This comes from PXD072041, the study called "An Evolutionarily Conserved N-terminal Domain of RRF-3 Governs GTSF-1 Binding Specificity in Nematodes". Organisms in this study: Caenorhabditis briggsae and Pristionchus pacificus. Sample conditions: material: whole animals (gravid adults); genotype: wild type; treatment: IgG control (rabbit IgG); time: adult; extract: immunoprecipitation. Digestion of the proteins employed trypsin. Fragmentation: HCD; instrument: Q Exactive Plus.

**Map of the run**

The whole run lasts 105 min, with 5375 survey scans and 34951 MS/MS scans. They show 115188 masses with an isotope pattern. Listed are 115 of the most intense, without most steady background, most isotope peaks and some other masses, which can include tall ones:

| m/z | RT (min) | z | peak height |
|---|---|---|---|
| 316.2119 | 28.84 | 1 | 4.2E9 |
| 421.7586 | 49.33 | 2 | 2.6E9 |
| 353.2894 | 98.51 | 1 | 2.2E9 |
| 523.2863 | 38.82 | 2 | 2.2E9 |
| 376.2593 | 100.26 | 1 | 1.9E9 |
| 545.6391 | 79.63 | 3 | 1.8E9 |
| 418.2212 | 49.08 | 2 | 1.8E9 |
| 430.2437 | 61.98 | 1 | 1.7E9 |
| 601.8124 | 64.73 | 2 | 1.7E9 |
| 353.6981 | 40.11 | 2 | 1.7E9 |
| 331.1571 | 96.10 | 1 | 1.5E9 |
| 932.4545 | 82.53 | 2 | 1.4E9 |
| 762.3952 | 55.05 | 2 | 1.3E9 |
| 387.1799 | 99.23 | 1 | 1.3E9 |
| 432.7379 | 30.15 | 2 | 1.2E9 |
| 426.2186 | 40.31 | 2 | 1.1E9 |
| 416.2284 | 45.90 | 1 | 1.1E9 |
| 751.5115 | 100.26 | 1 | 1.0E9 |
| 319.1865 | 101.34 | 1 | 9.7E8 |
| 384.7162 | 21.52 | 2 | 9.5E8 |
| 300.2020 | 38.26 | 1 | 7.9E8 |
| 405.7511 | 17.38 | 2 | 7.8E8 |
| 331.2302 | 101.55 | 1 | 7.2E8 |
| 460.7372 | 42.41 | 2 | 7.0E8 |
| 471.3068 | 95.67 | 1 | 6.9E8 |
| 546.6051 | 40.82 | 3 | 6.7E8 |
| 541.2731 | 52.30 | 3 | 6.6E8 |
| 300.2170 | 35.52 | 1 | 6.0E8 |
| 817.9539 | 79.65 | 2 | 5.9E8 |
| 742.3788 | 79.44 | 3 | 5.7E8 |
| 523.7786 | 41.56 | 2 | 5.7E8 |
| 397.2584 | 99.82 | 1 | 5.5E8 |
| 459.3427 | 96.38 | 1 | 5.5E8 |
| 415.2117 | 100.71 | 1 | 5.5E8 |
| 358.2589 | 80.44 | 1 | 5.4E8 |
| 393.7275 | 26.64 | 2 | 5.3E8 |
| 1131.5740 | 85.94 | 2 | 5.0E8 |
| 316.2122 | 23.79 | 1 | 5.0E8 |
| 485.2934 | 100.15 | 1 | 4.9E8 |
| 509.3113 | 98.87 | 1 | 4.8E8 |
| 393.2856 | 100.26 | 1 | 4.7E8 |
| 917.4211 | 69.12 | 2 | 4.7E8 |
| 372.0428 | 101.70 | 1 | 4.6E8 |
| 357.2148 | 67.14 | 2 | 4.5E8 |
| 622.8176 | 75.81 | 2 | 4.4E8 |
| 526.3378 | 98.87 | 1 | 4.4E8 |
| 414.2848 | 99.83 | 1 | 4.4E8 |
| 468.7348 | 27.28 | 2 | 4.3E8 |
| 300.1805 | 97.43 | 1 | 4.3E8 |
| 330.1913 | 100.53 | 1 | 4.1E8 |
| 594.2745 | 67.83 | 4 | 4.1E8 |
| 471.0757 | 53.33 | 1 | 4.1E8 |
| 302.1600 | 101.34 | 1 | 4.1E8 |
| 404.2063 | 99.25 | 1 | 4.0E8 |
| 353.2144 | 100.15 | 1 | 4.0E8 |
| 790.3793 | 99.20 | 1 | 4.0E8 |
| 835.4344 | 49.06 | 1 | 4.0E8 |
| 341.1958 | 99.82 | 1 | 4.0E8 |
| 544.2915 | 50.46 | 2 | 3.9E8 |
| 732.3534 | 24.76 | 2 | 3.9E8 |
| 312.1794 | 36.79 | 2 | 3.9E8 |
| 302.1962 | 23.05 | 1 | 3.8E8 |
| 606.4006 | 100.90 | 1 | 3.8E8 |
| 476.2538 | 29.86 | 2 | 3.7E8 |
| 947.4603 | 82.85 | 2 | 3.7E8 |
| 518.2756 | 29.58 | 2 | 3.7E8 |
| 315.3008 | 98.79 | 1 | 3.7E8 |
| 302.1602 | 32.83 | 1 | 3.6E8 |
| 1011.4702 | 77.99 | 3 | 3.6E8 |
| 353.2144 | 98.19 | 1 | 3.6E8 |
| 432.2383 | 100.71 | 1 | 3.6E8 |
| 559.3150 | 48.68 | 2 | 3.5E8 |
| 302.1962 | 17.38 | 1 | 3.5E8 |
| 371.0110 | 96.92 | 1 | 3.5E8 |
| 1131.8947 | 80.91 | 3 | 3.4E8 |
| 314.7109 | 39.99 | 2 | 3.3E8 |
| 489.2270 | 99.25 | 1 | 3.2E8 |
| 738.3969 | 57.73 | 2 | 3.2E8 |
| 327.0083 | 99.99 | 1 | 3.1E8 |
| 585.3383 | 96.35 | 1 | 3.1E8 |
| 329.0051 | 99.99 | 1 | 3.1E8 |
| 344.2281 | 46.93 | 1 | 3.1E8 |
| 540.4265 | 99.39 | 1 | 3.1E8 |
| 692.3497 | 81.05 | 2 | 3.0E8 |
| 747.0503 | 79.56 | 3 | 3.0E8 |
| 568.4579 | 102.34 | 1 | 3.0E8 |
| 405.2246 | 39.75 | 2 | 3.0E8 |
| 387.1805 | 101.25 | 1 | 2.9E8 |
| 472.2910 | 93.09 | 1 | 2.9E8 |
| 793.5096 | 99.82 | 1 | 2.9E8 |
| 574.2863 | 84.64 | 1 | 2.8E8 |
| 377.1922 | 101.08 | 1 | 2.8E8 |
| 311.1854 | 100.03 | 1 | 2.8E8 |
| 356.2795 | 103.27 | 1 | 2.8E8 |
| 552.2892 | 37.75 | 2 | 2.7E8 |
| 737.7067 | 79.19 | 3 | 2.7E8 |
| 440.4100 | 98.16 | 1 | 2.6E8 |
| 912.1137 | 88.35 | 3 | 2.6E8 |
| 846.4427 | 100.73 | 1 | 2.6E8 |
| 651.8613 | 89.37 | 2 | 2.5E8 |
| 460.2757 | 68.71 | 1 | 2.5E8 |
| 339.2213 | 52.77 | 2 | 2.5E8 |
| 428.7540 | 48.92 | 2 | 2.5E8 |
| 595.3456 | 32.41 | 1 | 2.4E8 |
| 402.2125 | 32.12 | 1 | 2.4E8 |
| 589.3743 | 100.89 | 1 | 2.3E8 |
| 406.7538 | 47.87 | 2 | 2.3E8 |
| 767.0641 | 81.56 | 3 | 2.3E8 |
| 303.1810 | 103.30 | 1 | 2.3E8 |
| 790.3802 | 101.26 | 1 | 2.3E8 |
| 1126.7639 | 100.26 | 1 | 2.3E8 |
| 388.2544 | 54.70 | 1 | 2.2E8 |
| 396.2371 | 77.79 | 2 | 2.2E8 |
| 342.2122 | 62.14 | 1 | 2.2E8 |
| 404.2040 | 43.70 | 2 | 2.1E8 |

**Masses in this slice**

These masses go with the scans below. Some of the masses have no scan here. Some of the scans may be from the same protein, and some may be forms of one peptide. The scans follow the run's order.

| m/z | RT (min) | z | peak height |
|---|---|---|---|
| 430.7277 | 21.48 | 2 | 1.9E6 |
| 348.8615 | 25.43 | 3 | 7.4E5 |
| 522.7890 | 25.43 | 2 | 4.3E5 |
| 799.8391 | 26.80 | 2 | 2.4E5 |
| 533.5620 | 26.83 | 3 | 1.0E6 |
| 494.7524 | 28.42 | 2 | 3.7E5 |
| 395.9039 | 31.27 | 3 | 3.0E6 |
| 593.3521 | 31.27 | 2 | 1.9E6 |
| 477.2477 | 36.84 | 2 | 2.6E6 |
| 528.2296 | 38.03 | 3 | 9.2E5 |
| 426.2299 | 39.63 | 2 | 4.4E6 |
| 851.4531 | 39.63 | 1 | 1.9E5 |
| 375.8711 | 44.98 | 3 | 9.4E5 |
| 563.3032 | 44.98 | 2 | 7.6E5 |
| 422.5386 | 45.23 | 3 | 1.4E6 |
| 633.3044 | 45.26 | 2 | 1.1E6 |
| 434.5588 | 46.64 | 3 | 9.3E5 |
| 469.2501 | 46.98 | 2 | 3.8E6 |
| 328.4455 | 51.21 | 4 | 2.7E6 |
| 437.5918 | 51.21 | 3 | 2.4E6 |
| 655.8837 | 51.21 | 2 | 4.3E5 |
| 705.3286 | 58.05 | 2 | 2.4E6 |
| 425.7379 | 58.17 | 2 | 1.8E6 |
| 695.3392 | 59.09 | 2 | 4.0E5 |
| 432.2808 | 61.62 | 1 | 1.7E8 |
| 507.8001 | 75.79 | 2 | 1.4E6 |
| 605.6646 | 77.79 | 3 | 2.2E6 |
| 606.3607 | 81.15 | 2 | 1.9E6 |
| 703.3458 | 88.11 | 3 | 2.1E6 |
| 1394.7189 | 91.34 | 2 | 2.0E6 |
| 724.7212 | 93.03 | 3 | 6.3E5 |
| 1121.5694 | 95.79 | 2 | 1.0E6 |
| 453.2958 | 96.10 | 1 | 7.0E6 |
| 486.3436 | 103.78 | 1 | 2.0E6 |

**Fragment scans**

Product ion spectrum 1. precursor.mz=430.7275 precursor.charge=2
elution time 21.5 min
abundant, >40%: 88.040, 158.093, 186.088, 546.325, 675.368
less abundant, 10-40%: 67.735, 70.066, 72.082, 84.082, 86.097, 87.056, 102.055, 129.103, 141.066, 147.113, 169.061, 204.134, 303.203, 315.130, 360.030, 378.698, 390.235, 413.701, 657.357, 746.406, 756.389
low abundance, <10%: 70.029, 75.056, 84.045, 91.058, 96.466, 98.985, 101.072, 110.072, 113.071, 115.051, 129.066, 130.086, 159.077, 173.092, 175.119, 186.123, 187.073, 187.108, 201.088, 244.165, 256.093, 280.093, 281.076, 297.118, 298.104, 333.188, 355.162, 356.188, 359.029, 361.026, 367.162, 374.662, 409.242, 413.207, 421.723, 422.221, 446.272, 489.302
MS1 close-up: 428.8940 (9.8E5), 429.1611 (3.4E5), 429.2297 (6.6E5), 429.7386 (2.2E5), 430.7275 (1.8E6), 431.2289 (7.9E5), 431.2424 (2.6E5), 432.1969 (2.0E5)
Candidate: NAEGVSVGK
How sure: 99%
Protein: Short/branched chain specific acyl-CoA dehydrogenase, mitochondrial (WBGene00111958, A0A2A6BET4, Pristionchus pacificus)
Labelled peaks:
72.082	imm. V
84.045	imm. E-H2O
84.082	imm. K-NH3
87.056	a1
102.055	imm. E
129.103	y1-H2O
130.086	y1-NH3
147.113	y1
158.093	a2
159.077	internal EG-CO
169.061	b2-NH3
173.092	internal AE-CO
186.088	b2
186.123	y2-H2O
187.073	internal EG
187.108	y2-NH3
201.088	internal AE
204.134	y2
297.118	b3-H2O
298.104	b3-NH3
303.203	y3
315.130	b3
390.235	y4
421.723	parent-H2O²⁺
489.302	y5
546.325	y6
657.357	y7-H2O
675.368	y7
746.406	y8

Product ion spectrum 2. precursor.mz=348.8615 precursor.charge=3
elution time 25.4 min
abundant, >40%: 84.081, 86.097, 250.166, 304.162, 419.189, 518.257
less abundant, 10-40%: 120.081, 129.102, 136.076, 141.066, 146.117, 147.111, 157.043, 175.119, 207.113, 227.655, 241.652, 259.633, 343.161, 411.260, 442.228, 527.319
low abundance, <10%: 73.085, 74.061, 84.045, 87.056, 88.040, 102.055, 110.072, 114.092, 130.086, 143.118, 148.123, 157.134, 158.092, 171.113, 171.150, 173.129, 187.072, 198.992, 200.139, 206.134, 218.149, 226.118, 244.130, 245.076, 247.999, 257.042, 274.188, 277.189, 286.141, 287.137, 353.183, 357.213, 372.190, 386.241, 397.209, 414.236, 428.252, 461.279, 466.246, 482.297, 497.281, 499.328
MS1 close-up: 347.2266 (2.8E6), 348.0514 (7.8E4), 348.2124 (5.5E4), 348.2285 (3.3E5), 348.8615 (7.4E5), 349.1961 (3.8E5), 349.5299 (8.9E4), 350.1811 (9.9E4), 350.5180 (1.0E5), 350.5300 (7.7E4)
Candidate: IKDAVVDER
How sure: 99%
Protein: histone acetyltransferase (WBGene00112219, A0A8R1YJM0, Pristionchus pacificus)
Labelled peaks:
84.045	imm. E-H2O
84.081	imm. K-NH3
86.097	imm. L/I
88.040	imm. D
102.055	imm. E
143.118	internal AV-CO
158.092	y1-NH3
171.113	internal AV
175.119	y1
187.072	internal DA
244.130	internal KD
245.076	internal DE
259.633	y4²⁺
286.141	internal DAV
287.137	y2-NH3
304.162	y2
357.213	b3
414.236	internal KDAV
419.189	y3
428.252	b4
466.246	y8²⁺
499.328	a5
518.257	y4
527.319	b5

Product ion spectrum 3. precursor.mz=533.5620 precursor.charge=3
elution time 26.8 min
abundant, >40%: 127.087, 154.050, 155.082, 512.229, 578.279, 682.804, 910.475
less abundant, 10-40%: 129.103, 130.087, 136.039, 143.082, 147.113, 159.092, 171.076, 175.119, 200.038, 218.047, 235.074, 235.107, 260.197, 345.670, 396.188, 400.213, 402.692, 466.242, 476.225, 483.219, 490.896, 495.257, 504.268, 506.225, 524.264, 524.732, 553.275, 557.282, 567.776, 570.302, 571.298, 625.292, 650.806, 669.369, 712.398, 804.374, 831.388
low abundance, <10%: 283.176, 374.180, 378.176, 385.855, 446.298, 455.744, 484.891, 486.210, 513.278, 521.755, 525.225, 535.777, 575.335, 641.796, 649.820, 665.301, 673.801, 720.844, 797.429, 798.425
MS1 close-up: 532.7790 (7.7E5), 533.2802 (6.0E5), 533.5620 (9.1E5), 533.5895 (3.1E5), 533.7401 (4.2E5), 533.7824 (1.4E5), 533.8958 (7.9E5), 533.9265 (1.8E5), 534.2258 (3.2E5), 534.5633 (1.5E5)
Candidate: SM(ox)DDSSTM(ox)HESVLK
How sure: 99%
Protein: Short/branched chain specific acyl-CoA dehydrogenase, mitochondrial (WBGene00111958, A0A2A6BET4, Pristionchus pacificus)
Labelled peaks:
129.103	y1-H2O
130.087	y1-NH3
147.113	y1
171.076	b2-CH4SO
235.074	b2
260.197	y2
446.298	y4
512.229	parent-CH4SO³⁺
524.264	y9²⁺
535.777	y10-CH4SO²⁺
567.776	y10²⁺
575.335	y5
625.292	y11²⁺
650.806	y12-CH4SO²⁺
673.801	y12-H2O²⁺
682.804	y12²⁺
712.398	y6

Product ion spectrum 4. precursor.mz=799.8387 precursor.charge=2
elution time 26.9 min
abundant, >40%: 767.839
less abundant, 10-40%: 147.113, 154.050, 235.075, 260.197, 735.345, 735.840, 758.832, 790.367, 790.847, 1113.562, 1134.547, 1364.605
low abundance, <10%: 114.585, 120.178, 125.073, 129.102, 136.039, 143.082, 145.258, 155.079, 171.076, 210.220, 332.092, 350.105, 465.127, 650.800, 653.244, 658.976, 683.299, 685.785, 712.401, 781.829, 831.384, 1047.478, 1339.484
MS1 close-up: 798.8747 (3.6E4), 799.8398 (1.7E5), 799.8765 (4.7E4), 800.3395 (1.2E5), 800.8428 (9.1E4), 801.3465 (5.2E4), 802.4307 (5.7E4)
The same neutral mass as scan 3, at another charge and at about the same time. The peaks in common include scan 3's b2, y1, y2 and y6.
Candidate: SM(ox)DDSSTM(ox)HESVLK
How sure: 90%
Protein: Short/branched chain specific acyl-CoA dehydrogenase, mitochondrial (WBGene00111958, A0A2A6BET4, Pristionchus pacificus)
Labelled peaks:
129.102	y1-H2O
147.113	y1
171.076	b2-CH4SO
235.075	b2
260.197	y2
332.092	b3-H2O
350.105	b3
465.127	b4
712.401	y6
767.839	parent-CH4SO²⁺
1134.547	y10
1339.484	b12
1364.605	y12

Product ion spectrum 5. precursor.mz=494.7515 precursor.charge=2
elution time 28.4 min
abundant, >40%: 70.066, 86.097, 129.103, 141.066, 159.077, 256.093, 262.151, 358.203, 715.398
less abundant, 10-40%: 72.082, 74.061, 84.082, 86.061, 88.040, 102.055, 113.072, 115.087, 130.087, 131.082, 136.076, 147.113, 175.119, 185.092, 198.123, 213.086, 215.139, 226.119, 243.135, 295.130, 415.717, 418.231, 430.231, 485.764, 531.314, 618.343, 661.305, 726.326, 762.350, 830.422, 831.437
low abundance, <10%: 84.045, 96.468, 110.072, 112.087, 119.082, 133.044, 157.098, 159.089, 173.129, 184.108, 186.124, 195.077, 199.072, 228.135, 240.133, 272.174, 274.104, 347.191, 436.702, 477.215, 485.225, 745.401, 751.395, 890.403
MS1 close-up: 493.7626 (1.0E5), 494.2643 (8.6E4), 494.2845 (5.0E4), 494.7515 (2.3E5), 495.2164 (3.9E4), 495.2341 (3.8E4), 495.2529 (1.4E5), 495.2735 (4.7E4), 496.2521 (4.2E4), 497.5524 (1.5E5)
Candidate: GTDPSLAAEK
How sure: 99%
Protein: histone acetyltransferase (WBGene00112219, A0A8R1YJM0, Pristionchus pacificus)
Labelled peaks:
70.066	imm. P
74.061	imm. T
84.045	imm. E-H2O
84.082	imm. K-NH3
86.097	imm. L/I
88.040	imm. D
102.055	imm. E
129.103	y1-H2O
130.087	y1-NH3
131.082	a2
141.066	b2-H2O
147.113	y1
157.098	internal PS-CO
159.077	b2
185.092	internal PS
213.086	internal DP
256.093	b3-H2O
274.104	b3
347.191	y3
358.203	y7²⁺
415.717	y8²⁺
418.231	y4
531.314	y5
618.343	y6
715.398	y7
830.422	y8

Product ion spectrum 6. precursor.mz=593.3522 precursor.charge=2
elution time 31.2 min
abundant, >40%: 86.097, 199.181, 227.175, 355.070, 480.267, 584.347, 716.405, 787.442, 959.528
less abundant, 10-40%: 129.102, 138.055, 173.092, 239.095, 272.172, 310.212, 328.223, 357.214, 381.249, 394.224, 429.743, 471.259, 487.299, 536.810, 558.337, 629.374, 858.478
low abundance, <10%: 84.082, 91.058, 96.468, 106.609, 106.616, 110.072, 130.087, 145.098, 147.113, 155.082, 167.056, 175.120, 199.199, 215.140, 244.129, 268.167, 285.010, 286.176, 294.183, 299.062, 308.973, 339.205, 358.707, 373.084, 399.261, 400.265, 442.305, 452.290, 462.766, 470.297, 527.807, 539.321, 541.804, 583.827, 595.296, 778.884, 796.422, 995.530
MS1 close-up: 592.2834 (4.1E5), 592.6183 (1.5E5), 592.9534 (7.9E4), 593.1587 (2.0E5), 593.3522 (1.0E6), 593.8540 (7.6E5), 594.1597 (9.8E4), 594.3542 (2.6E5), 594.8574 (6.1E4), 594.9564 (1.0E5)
Candidate: LLTAASAASKPR
How sure: 99%
Protein: Short/branched chain specific acyl-CoA dehydrogenase, mitochondrial (WBGene00111958, A0A2A6BET4, Pristionchus pacificus)
Labelled peaks:
84.082	imm. K-NH3
86.097	imm. L/I
145.098	internal TA-CO
155.082	internal TA-H2O
173.092	internal TA
175.120	y1
199.181	a2
215.140	internal LT
227.175	b2
244.129	internal TAA
268.167	internal LTA-H2O
272.172	y2
286.176	internal LTA
310.212	b3-H2O
328.223	b3
357.214	internal LTAA
358.707	y7²⁺
381.249	b4-H2O
394.224	y8²⁺
399.261	b4
400.265	y3
429.743	y9²⁺
442.305	a5
452.290	b5-H2O
470.297	b5
471.259	y10-H2O²⁺
480.267	y10²⁺
487.299	y4
527.807	y11-H2O²⁺
536.810	y11²⁺
539.321	b6-H2O
558.337	y5
584.347	parent-H2O²⁺
629.374	y6
716.405	y7
787.442	y8
858.478	y9
959.528	y10

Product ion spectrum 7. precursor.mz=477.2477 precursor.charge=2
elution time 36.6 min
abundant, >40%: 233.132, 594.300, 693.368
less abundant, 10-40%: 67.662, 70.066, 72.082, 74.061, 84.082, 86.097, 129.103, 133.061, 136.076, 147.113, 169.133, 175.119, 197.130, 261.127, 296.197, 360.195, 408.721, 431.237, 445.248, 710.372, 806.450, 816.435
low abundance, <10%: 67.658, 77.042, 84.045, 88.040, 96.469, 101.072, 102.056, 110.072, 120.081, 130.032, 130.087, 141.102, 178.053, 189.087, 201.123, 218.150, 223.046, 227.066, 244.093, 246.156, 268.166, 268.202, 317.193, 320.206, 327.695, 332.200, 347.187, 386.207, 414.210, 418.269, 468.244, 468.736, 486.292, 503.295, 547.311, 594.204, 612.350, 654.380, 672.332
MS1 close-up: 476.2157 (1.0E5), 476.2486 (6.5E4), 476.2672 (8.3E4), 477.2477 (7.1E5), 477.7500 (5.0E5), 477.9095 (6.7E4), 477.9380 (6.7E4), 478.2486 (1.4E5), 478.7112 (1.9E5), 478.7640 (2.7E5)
Candidate: M(ox)LVYNAAR
How sure: 99%
Protein: Short/branched chain specific acyl-CoA dehydrogenase, mitochondrial (WBGene00111958, A0A2A6BET4, Pristionchus pacificus)
Labelled peaks:
72.082	imm. V
86.097	imm. L/I
136.076	imm. Y
175.119	y1
197.130	b2-CH4SO
233.132	a2
246.156	y2
261.127	b2
296.197	b3-CH4SO
317.193	y3
332.200	a3
347.187	y6²⁺
360.195	b3
414.210	y4-NH3
431.237	y4
445.248	parent-CH4SO²⁺
468.244	parent-H2O²⁺
468.736	parent-NH3²⁺
594.300	y5
693.368	y6
806.450	y7

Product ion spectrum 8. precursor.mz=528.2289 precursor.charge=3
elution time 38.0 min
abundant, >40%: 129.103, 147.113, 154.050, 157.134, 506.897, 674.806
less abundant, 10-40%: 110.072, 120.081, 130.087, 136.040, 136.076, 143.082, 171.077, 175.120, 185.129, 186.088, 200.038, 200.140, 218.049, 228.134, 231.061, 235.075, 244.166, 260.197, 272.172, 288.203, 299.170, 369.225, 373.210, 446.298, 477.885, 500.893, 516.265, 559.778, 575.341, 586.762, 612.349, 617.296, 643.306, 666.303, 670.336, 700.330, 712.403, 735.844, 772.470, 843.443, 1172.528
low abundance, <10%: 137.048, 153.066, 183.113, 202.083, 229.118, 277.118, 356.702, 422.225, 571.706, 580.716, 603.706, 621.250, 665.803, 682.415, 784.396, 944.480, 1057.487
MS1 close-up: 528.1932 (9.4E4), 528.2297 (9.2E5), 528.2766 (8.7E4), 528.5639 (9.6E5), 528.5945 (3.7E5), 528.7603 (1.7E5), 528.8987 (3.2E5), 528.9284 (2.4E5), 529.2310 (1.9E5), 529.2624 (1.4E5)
Compared with scan 4, the neutral mass is about 16.00 Da lighter. Recurring here: that scan's b2, y1, y2 and y6.
Candidate: SM(ox)DDSSTMHESVLK
How sure: 99%
Protein: Short/branched chain specific acyl-CoA dehydrogenase, mitochondrial (WBGene00111958, A0A2A6BET4, Pristionchus pacificus)
Labelled peaks:
110.072	imm. H
129.103	y1-H2O
130.087	y1-NH3
147.113	y1
171.077	b2-CH4SO
235.075	b2
260.197	y2
356.702	y6²⁺
422.225	y7²⁺
446.298	y4
506.897	parent-CH4SO³⁺
516.265	y9²⁺
559.778	y10²⁺
575.341	y5
603.706	b11-H2O²⁺
617.296	y11²⁺
665.803	y12-H2O²⁺
666.303	y12-H2O²⁺ isotope
674.806	y12²⁺
712.403	y6
843.443	y7
944.480	y8

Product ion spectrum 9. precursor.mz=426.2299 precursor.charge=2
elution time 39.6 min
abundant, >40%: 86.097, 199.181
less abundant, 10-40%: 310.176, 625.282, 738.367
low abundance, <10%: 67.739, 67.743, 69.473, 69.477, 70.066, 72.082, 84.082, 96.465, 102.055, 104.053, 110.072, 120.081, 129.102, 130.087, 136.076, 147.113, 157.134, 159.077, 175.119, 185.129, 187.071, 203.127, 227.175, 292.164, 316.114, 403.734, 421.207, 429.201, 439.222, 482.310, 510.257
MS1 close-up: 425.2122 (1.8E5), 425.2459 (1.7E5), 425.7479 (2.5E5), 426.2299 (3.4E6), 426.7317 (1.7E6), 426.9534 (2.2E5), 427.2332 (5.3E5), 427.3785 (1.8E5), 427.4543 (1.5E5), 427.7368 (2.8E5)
Candidate: LIDAEYK
How sure: 99%
Protein: Short/branched chain specific acyl-CoA dehydrogenase, mitochondrial (WBGene00111958, A0A2A6BET4, Pristionchus pacificus)
Labelled peaks:
84.082	imm. K-NH3
86.097	imm. L/I
102.055	imm. E
129.102	y1-H2O
130.087	y1-NH3
136.076	imm. Y
147.113	y1
159.077	internal DA-CO
187.071	internal DA
199.181	a2
227.175	b2
292.164	y2-H2O
310.176	y2
316.114	internal DAE
421.207	y3-H2O
429.201	internal IDAE
439.222	y3
510.257	y4
625.282	y5
738.367	y6

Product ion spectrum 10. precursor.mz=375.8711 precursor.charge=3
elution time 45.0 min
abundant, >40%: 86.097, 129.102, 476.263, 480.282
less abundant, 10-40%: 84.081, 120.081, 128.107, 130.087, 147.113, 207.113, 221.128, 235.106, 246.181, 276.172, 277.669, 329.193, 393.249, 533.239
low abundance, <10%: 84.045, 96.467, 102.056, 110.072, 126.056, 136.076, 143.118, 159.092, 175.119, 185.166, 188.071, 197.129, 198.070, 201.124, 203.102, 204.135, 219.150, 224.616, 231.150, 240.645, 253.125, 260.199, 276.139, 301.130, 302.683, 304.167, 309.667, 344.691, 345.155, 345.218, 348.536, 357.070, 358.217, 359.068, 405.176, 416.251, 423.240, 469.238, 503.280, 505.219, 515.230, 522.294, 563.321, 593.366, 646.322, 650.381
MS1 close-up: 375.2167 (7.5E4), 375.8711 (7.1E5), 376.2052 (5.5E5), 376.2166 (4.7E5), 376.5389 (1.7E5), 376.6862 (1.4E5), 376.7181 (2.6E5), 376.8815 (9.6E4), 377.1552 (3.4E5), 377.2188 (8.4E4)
Candidate: M(ox)KEAGLSFVK
How sure: 99%
Protein: Short/branched chain specific acyl-CoA dehydrogenase, mitochondrial (WBGene00111958, A0A2A6BET4, Pristionchus pacificus)
Labelled peaks:
84.045	imm. E-H2O
84.081	imm. K-NH3
86.097	imm. L/I
102.056	imm. E
120.081	imm. F
129.102	y1-H2O
130.087	y1-NH3
147.113	y1
197.129	y3²⁺
201.124	internal LS
207.113	internal SF-CO
235.106	internal SF
240.645	y4²⁺
246.181	y2
276.139	b2
393.249	y3
405.176	b3
469.238	b5-CH4SO
480.282	y4
515.230	b5-H2O
533.239	b5
593.366	y5
646.322	b6
650.381	y6

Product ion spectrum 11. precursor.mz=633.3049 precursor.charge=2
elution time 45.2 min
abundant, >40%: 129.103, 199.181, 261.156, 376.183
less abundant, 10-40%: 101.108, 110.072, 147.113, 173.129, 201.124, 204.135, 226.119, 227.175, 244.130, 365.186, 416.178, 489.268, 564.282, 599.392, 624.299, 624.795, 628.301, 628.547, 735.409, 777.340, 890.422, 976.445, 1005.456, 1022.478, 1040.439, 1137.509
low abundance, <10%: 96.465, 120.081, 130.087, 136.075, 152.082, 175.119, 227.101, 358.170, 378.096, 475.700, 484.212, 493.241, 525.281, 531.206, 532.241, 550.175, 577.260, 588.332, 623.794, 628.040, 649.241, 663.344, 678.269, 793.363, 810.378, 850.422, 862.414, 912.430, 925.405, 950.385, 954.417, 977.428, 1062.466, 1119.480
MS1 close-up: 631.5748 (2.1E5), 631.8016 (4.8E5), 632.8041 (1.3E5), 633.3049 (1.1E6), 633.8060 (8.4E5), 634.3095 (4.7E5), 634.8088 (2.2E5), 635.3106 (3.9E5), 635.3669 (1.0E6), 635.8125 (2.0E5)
Candidate: KDGDDFVIN(deam)GGK
How sure: 99%
Protein: Short/branched chain specific acyl-CoA dehydrogenase, mitochondrial (WBGene00111958, A0A2A6BET4, Pristionchus pacificus)
Labelled peaks:
101.108	a1
120.081	imm. F
129.103	y1-H2O
130.087	y1-NH3
147.113	y1
204.135	y2
226.119	b2-H2O
227.101	b2-NH3
244.130	b2
261.156	y3
358.170	y4-H2O
376.183	y4
416.178	b4
489.268	y5
531.206	b5
588.332	y6
624.299	parent-H2O²⁺
624.795	parent-NH3²⁺
678.269	b6
735.409	y7
777.340	b7
850.422	y8
890.422	b8
1005.456	b9
1022.478	y10
1062.466	b10
1137.509	y11

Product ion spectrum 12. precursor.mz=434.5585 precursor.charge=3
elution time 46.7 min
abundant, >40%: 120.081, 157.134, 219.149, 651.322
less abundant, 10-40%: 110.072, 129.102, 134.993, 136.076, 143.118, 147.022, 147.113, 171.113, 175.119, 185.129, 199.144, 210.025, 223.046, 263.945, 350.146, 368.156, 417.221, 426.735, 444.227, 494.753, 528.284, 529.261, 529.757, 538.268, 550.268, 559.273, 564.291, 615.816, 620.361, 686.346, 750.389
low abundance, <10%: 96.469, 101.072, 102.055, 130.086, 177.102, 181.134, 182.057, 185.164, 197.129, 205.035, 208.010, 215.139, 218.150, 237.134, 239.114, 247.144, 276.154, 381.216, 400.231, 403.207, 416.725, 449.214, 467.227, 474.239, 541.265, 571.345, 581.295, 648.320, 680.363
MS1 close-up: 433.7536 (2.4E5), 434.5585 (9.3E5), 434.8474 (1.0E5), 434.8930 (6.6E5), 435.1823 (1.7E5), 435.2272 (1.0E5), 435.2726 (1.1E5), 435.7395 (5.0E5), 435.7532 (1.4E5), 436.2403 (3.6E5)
Candidate: ALETHVSFGGQR
How sure: 99%
Protein: histone acetyltransferase (WBGene00112219, A0A8R1YJM0, Pristionchus pacificus)
Labelled peaks:
101.072	imm. Q
102.055	imm. E
110.072	imm. H
120.081	imm. F
157.134	a2
175.119	y1
185.129	b2
237.134	internal HV
239.114	internal TH
350.146	internal ETH-H2O
368.156	internal ETH
417.221	y4
444.227	y8²⁺
467.227	internal ETHV
494.753	y9²⁺
550.268	y10-H2O²⁺
559.273	y10²⁺
564.291	y5
615.816	y11²⁺
651.322	y6
750.389	y7

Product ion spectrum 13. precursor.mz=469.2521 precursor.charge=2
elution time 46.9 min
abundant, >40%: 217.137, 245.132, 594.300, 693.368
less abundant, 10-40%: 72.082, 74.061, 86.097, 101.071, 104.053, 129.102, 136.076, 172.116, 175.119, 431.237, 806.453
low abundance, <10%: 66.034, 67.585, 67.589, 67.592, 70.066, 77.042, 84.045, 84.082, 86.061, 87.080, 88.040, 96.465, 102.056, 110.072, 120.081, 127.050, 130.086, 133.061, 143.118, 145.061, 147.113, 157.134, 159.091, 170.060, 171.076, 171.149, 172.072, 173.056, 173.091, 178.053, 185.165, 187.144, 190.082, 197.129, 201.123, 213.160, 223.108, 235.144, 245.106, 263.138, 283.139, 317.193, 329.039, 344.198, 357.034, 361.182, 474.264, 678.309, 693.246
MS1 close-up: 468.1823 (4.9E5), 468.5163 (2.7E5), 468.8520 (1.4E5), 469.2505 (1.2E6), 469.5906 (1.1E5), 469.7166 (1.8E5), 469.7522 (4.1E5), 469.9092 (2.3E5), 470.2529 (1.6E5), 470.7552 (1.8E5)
Relative to scan 7, the neutral mass is about 15.99 Da lighter. The peaks in common include scan 7's y1, y3, y4, y5, y6 and y7. Shifted by that mass: scan 7's b2 to 245.132, b3 to 344.198.
Candidate: MLVYNAAR
How sure: 99%
Protein: Short/branched chain specific acyl-CoA dehydrogenase, mitochondrial (WBGene00111958, A0A2A6BET4, Pristionchus pacificus)
Labelled peaks:
72.082	imm. V
86.097	imm. L/I
104.053	imm. M
136.076	imm. Y
175.119	y1
185.165	internal LV-CO
213.160	internal LV
217.137	a2
235.144	internal VY-CO
245.132	b2
263.138	internal VY
317.193	y3
344.198	b3
431.237	y4
594.300	y5
693.368	y6
806.453	y7

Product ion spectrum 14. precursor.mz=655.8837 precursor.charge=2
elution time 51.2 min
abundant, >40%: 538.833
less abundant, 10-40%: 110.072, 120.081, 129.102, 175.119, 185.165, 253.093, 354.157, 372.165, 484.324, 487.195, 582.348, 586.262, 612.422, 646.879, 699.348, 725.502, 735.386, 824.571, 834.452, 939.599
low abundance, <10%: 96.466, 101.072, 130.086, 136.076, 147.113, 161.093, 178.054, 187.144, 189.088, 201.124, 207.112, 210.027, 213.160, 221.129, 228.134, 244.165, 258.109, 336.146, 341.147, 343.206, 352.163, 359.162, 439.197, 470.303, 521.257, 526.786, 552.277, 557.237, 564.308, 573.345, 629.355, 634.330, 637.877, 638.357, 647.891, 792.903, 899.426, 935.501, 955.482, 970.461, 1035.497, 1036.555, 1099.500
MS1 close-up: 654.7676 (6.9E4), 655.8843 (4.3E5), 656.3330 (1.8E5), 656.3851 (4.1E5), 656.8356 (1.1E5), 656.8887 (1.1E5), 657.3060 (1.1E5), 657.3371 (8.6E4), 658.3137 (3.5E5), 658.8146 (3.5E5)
Candidate: FSHDVIKPLVR
How sure: 99%
Protein: Short/branched chain specific acyl-CoA dehydrogenase, mitochondrial (WBGene00111958, A0A2A6BET4, Pristionchus pacificus)
Labelled peaks:
110.072	imm. H
120.081	imm. F
175.119	y1
185.165	internal VI-CO
207.112	a2
213.160	internal VI
253.093	internal HD
352.163	internal HDV
354.157	b3-H2O
372.165	b3
439.197	internal SHDV
470.303	y8²⁺
484.324	y4
487.195	b4
538.833	y9²⁺
573.345	y10-H2O²⁺
582.348	y10²⁺
586.262	b5
612.422	y5
646.879	parent-H2O²⁺
699.348	b6
725.502	y6
824.571	y7
939.599	y8

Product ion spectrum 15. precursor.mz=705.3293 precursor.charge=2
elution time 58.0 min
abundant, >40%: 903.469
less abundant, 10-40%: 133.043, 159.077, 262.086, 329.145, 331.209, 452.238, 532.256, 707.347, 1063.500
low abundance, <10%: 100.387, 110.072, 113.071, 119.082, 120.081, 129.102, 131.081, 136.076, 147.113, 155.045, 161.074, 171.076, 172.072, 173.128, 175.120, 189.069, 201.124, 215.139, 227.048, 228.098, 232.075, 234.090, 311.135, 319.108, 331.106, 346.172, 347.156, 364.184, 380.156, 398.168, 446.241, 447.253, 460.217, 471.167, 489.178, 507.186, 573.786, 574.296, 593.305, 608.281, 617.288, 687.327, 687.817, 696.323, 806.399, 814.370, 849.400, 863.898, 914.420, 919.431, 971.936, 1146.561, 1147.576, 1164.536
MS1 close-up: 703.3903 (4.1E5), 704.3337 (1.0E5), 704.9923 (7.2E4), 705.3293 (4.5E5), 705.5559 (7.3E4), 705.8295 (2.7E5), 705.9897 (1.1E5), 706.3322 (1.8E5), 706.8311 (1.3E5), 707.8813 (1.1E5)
Candidate: ASSTC(cam)PVNFDGVR
How sure: 99%
Protein: Short/branched chain specific acyl-CoA dehydrogenase, mitochondrial (WBGene00111958, A0A2A6BET4, Pristionchus pacificus)
Labelled peaks:
120.081	imm. F
131.081	a2
133.043	imm. C(cam)
159.077	b2
175.120	y1
228.098	b3-H2O
234.090	internal TC(cam)-CO
262.086	internal TC(cam)
329.145	b4-H2O
331.209	y3
347.156	b4
446.241	y4
452.238	y8²⁺
489.178	b5-H2O
507.186	b5
532.256	y9²⁺
593.305	y5
617.288	y11-H2O²⁺
696.323	parent-H2O²⁺
707.347	y6
903.469	y8
1063.500	y9

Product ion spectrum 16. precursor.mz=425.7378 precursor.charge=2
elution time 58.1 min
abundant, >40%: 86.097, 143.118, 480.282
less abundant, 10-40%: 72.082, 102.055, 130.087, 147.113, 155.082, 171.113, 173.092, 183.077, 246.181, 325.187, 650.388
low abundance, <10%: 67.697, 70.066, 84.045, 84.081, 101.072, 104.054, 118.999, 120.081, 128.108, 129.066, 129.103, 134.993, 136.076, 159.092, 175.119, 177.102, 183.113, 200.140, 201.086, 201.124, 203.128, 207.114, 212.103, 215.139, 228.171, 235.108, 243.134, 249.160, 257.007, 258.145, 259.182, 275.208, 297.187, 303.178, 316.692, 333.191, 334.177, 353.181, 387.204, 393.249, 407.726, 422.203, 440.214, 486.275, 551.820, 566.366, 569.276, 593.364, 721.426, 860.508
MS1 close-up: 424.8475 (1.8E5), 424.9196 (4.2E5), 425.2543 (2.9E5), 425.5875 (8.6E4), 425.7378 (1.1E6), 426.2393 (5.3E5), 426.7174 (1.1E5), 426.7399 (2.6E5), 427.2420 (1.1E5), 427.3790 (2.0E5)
Compared with scan 10, the neutral mass is about 275.13 Da lighter. The peaks in common include that scan's y1, y2, y3, y4, y5 and y6.
Candidate: EAGLSFVK
How sure: 99%
Protein: Short/branched chain specific acyl-CoA dehydrogenase, mitochondrial (WBGene00111958, A0A2A6BET4, Pristionchus pacificus)
Labelled peaks:
72.082	imm. V
84.045	imm. E-H2O
84.081	imm. K-NH3
86.097	imm. L/I
101.072	internal AG-CO
102.055	a1
120.081	imm. F
129.066	internal AG
129.103	y1-H2O
130.087	y1-NH3
143.118	internal GL-CO
147.113	y1
171.113	internal GL
173.092	a2
183.077	b2-H2O
183.113	internal LS-H2O
201.086	b2
201.124	internal LS
207.114	internal SF-CO
228.171	y2-H2O
235.108	internal SF
246.181	y2
258.145	internal GLS
297.187	y5²⁺
316.692	y6-H2O²⁺
334.177	internal SFV
353.181	b4-H2O
393.249	y3
440.214	b5-H2O
480.282	y4
593.364	y5
650.388	y6
721.426	y7

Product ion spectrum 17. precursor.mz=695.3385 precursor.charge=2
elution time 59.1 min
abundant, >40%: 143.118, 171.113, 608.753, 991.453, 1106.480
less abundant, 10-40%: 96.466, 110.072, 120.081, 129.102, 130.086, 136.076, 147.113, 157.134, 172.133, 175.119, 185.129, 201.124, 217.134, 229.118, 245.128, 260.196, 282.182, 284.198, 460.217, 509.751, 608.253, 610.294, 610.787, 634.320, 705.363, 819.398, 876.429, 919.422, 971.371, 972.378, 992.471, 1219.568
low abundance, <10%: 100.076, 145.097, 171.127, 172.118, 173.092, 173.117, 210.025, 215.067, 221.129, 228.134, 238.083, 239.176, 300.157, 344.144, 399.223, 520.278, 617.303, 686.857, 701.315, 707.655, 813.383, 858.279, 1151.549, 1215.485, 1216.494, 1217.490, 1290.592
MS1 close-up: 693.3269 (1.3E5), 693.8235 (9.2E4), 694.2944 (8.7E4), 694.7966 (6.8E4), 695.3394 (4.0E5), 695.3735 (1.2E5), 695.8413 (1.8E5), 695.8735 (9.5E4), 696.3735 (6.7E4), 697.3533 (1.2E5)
Candidate: VAIDDGNANMELK
How sure: 99%
Protein: histone acetyltransferase (WBGene00112219, A0A8R1YJM0, Pristionchus pacificus)
Labelled peaks:
129.102	y1-H2O
130.086	y1-NH3
143.118	a2
147.113	y1
157.134	internal AI-CO
171.113	b2
172.118	b2 isotope
185.129	internal AI
201.124	internal ID-CO
229.118	internal ID
260.196	y2
284.198	b3
300.157	internal AID
344.144	internal IDD
399.223	b4
520.278	y4
610.294	y11²⁺
617.303	y5-NH3
634.320	y5
705.363	y6
819.398	y7
876.429	y8
991.453	y9
1106.480	y10
1219.568	y11
1290.592	y12

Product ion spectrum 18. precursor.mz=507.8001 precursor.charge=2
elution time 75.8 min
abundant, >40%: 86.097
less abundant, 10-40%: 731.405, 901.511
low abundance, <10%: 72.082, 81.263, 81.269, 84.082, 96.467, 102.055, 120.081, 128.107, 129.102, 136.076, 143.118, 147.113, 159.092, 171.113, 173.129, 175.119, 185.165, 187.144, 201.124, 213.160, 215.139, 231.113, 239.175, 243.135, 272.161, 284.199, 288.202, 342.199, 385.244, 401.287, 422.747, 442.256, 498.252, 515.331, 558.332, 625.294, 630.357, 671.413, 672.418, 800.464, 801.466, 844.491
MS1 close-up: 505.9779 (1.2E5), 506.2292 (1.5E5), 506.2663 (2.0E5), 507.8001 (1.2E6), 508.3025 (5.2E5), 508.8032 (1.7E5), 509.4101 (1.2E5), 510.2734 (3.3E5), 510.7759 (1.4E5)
Candidate: LGITDNLIR
How sure: 99%
Protein: cystathionine gamma-lyase (WBGene00273954, A0A2A6B752, Pristionchus pacificus)
Labelled peaks:
86.097	imm. L/I
143.118	a2
171.113	b2
175.119	y1
187.144	internal IT-CO
215.139	internal IT
272.161	internal GIT
284.199	b3
288.202	y2
385.244	b4
401.287	y3
422.747	y7²⁺
442.256	y8-H2O²⁺
515.331	y4
630.357	y5
731.405	y6
844.491	y7
901.511	y8

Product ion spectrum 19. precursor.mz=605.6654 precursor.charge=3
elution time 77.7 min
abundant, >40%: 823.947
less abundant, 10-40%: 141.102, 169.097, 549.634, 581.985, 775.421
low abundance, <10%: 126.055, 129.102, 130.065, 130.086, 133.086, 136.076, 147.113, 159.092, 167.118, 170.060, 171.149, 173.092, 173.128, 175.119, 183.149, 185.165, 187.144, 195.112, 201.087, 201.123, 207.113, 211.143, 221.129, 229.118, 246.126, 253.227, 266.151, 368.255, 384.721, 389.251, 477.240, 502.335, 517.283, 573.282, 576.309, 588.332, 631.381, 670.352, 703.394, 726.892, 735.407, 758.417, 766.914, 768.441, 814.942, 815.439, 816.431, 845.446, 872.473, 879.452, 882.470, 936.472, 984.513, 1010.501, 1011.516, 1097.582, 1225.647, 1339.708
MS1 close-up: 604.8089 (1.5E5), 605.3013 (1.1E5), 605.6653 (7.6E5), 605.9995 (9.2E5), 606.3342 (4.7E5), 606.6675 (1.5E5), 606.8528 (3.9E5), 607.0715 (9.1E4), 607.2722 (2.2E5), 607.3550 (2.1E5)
Candidate: APPPLNQLSEHELTLR
How sure: 99%
Protein: Short/branched chain specific acyl-CoA dehydrogenase, mitochondrial (WBGene00111958, A0A2A6BET4, Pristionchus pacificus)
Labelled peaks:
141.102	a2
167.118	internal PP-CO
169.097	b2
173.128	internal LS-CO
175.119	y1
183.149	internal PL-CO
195.112	internal PP
201.123	internal LS
211.143	internal PL
266.151	b3
384.721	y6²⁺
389.251	y3
502.335	y4
517.283	y13³⁺
549.634	y14³⁺
581.985	y15³⁺
631.381	y5
670.352	y11²⁺
726.892	y12²⁺
766.914	y13-NH3²⁺
768.441	y6
775.421	y13²⁺
814.942	y14-H2O²⁺
815.439	y14-NH3²⁺
823.947	y14²⁺
872.473	y15²⁺
984.513	y8
1097.582	y9
1225.647	y10
1339.708	y11

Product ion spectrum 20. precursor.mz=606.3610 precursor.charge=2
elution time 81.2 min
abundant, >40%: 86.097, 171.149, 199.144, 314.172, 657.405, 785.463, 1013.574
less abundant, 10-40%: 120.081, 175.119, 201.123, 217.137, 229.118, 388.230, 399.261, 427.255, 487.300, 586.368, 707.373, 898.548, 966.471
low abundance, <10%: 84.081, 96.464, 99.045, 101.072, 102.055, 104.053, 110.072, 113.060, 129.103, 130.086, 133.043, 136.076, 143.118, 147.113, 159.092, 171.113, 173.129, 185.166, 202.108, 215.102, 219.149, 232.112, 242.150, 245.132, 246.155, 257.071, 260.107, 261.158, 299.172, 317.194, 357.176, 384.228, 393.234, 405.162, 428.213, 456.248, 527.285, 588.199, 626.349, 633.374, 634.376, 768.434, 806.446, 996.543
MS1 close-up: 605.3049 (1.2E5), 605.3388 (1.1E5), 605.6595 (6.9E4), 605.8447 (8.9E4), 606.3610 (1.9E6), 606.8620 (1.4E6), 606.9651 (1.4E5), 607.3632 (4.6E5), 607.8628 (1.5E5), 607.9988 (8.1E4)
Candidate: VVDIQAVVAAAR
How sure: 99%
Protein: cystathionine gamma-lyase (WBGene00273954, A0A2A6B752, Pristionchus pacificus)
Labelled peaks:
86.097	imm. L/I
101.072	imm. Q
143.118	internal AV-CO
171.113	internal AV
171.149	a2
175.119	y1
199.144	b2
201.123	internal DI-CO
215.102	internal VD
229.118	internal DI
242.150	internal IQ
246.155	y2
299.172	internal QAV
314.172	b3
317.194	y3
357.176	internal DIQ
388.230	y4
393.234	y8²⁺
399.261	a4
427.255	b4
428.213	internal DIQA
456.248	internal VDIQ
487.300	y5
586.368	y6
626.349	b6
657.405	y7
768.434	y8-NH3
785.463	y8
898.548	y9
996.543	y10-NH3
1013.574	y10

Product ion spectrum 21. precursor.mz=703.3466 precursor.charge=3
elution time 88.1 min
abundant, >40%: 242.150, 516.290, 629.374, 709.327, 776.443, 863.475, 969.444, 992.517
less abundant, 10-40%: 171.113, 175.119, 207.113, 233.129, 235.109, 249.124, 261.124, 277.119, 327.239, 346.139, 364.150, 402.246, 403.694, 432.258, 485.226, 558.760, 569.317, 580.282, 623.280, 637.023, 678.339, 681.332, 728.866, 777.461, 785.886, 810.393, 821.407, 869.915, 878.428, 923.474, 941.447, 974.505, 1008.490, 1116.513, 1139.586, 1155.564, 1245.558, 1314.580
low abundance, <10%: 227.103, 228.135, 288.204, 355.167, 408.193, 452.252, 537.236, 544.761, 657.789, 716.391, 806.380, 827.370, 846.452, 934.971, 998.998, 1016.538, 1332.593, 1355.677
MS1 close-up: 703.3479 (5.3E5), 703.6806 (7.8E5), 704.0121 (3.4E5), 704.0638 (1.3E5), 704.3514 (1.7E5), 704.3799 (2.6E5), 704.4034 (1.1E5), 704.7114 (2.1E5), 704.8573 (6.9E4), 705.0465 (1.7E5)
Candidate: KEQAKSTSEFYDPFTGGGR with an M+3 precursor
How sure: 45%
Protein: histone acetyltransferase (WBGene00112219, A0A8R1YJM0, Pristionchus pacificus), if the peptide is right
Labelled peaks:
175.119	y1
403.694	y8²⁺
485.226	y9²⁺
558.760	y10²⁺
623.280	y11²⁺
657.789	y12-H2O²⁺
806.380	y8
969.444	y9
1116.513	y10
1245.558	y11
1314.580	y12-H2O
1332.593	y12

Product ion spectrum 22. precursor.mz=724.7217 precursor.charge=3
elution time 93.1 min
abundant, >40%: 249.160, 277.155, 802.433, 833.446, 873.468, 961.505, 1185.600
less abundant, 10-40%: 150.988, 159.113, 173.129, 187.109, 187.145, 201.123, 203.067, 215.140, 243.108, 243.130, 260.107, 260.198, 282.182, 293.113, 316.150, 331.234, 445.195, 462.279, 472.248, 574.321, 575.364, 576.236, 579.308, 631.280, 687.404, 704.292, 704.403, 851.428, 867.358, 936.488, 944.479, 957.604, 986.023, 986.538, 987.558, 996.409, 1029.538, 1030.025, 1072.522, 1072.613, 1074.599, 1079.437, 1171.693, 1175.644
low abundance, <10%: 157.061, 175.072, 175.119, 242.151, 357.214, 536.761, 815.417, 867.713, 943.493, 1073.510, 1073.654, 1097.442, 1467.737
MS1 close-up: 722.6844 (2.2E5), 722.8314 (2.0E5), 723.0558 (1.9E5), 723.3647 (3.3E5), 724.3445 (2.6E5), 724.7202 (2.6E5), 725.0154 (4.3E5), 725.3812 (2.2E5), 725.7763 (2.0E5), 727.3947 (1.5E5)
Candidate: LSVGIEDKDDLIADLENALK with an M+1 precursor
How sure: 99%
Protein: cystathionine gamma-lyase (WBGene00273954, A0A2A6B752, Pristionchus pacificus)
Labelled peaks:
173.129	a2
201.123	b2
260.198	y2
282.182	b3-H2O
331.234	y3
357.214	b4
536.761	b10²⁺
574.321	y5
687.404	y6
802.433	y7
851.428	y15²⁺
873.468	y8
936.488	y17²⁺
986.023	y18²⁺
986.538	y9
1029.538	y19²⁺
1072.522	b10
1185.600	b11
1467.737	b14-NH3

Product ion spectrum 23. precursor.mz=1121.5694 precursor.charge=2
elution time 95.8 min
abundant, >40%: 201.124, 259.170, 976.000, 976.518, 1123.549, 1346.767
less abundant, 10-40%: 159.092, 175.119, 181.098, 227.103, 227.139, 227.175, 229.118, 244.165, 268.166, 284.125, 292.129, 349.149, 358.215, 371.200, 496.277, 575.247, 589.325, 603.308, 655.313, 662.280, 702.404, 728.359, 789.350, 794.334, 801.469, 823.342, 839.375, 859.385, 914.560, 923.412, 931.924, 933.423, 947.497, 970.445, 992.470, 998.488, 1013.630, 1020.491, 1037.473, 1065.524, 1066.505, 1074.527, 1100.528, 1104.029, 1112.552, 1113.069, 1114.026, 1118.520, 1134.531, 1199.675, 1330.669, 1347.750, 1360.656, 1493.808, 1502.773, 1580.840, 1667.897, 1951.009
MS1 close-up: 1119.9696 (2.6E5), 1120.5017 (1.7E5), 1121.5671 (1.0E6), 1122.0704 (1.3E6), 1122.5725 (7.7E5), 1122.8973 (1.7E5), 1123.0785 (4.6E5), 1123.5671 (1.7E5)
Candidate: YQGPESSFFDAVIVIEELAK
How sure: 99%
Protein: Short/branched chain specific acyl-CoA dehydrogenase, mitochondrial (WBGene00111958, A0A2A6BET4, Pristionchus pacificus)
Labelled peaks:
201.124	y2-NH3
284.125	internal GPE
292.129	b2
349.149	b3
575.247	b5
589.325	y5
662.280	b6
702.404	y6
801.469	y7
914.560	y8
947.497	y17²⁺
976.000	y18²⁺
1013.630	y9
1112.552	parent-H2O²⁺
1113.069	parent-NH3²⁺
1199.675	y11
1346.767	y12
1493.808	y13
1580.840	y14
1667.897	y15
1951.009	y18

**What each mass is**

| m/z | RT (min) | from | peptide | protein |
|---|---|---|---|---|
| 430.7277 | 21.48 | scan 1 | NAEGVSVGK | Short/branched chain specific acyl-CoA dehydrogenase, mitochondrial (A0A2A6BET4) |
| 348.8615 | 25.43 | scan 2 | IKDAVVDER | histone acetyltransferase (A0A8R1YJM0) |
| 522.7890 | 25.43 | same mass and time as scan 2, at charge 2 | IKDAVVDER | histone acetyltransferase (A0A8R1YJM0) |
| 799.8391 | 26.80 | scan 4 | SM(ox)DDSSTM(ox)HESVLK | Short/branched chain specific acyl-CoA dehydrogenase, mitochondrial (A0A2A6BET4) |
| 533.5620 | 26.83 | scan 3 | SM(ox)DDSSTM(ox)HESVLK | Short/branched chain specific acyl-CoA dehydrogenase, mitochondrial (A0A2A6BET4) |
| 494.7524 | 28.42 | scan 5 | GTDPSLAAEK | histone acetyltransferase (A0A8R1YJM0) |
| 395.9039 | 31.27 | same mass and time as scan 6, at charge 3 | LLTAASAASKPR | Short/branched chain specific acyl-CoA dehydrogenase, mitochondrial (A0A2A6BET4) |
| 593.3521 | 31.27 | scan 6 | LLTAASAASKPR | Short/branched chain specific acyl-CoA dehydrogenase, mitochondrial (A0A2A6BET4) |
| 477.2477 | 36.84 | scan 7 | M(ox)LVYNAAR | Short/branched chain specific acyl-CoA dehydrogenase, mitochondrial (A0A2A6BET4) |
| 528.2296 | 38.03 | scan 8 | SM(ox)DDSSTMHESVLK | Short/branched chain specific acyl-CoA dehydrogenase, mitochondrial (A0A2A6BET4) |
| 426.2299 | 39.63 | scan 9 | LIDAEYK | Short/branched chain specific acyl-CoA dehydrogenase, mitochondrial (A0A2A6BET4) |
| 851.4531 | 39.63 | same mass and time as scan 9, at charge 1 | LIDAEYK | Short/branched chain specific acyl-CoA dehydrogenase, mitochondrial (A0A2A6BET4) |
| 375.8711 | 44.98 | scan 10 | M(ox)KEAGLSFVK | Short/branched chain specific acyl-CoA dehydrogenase, mitochondrial (A0A2A6BET4) |
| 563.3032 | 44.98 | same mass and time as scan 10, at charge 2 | M(ox)KEAGLSFVK | Short/branched chain specific acyl-CoA dehydrogenase, mitochondrial (A0A2A6BET4) |
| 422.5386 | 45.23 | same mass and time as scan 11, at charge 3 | KDGDDFVIN(deam)GGK | Short/branched chain specific acyl-CoA dehydrogenase, mitochondrial (A0A2A6BET4) |
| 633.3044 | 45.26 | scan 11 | KDGDDFVIN(deam)GGK | Short/branched chain specific acyl-CoA dehydrogenase, mitochondrial (A0A2A6BET4) |
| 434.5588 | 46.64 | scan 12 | ALETHVSFGGQR | histone acetyltransferase (A0A8R1YJM0) |
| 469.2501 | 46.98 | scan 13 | MLVYNAAR | Short/branched chain specific acyl-CoA dehydrogenase, mitochondrial (A0A2A6BET4) |
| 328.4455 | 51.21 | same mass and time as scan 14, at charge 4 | FSHDVIKPLVR | Short/branched chain specific acyl-CoA dehydrogenase, mitochondrial (A0A2A6BET4) |
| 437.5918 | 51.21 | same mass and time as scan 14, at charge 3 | FSHDVIKPLVR | Short/branched chain specific acyl-CoA dehydrogenase, mitochondrial (A0A2A6BET4) |
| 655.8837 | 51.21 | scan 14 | FSHDVIKPLVR | Short/branched chain specific acyl-CoA dehydrogenase, mitochondrial (A0A2A6BET4) |
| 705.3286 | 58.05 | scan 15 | ASSTC(cam)PVNFDGVR | Short/branched chain specific acyl-CoA dehydrogenase, mitochondrial (A0A2A6BET4) |
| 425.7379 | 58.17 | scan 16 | EAGLSFVK | Short/branched chain specific acyl-CoA dehydrogenase, mitochondrial (A0A2A6BET4) |
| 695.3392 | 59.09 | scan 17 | VAIDDGNANMELK | histone acetyltransferase (A0A8R1YJM0) |
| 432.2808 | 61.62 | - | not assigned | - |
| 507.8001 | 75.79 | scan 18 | LGITDNLIR | cystathionine gamma-lyase (A0A2A6B752) |
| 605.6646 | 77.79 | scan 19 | APPPLNQLSEHELTLR | Short/branched chain specific acyl-CoA dehydrogenase, mitochondrial (A0A2A6BET4) |
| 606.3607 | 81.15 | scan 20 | VVDIQAVVAAAR | cystathionine gamma-lyase (A0A2A6B752) |
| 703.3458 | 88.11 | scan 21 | KEQAKSTSEFYDPFTGGGR with an M+3 precursor (only a guess) | histone acetyltransferase (A0A8R1YJM0), if the peptide is right |
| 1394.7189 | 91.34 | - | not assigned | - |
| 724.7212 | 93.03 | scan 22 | LSVGIEDKDDLIADLENALK with an M+1 precursor | cystathionine gamma-lyase (A0A2A6B752) |
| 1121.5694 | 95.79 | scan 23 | YQGPESSFFDAVIVIEELAK | Short/branched chain specific acyl-CoA dehydrogenase, mitochondrial (A0A2A6BET4) |
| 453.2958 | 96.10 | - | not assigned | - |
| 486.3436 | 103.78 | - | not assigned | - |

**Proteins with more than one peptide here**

- Scans 1, 3, 4, 6, 7, 8, 9, 10, 11, 13, 14, 15, 16, 19 and 23: 12 peptides of Short/branched chain specific acyl-CoA dehydrogenase, mitochondrial (WBGene00111958, A0A2A6BET4, Pristionchus pacificus). These scans cover residues 19-30, 37-52, 58-82, 98-117, 181-192, 227-235, 244-256, 335-352 and 414-420 of its 423 residues.
- Scans 2, 5, 12 and 17: 4 peptides of histone acetyltransferase (WBGene00112219, A0A8R1YJM0, Pristionchus pacificus). These scans cover residues 3064-3076, 3080-3089, 3441-3452 and 3489-3497 of its 3512 residues. Scan 21 may belong here too.
- Scans 18, 20 and 22: 3 peptides of cystathionine gamma-lyase (WBGene00273954, A0A2A6B752, Pristionchus pacificus). These scans cover residues 156-167 and 358-386 of its 392 residues.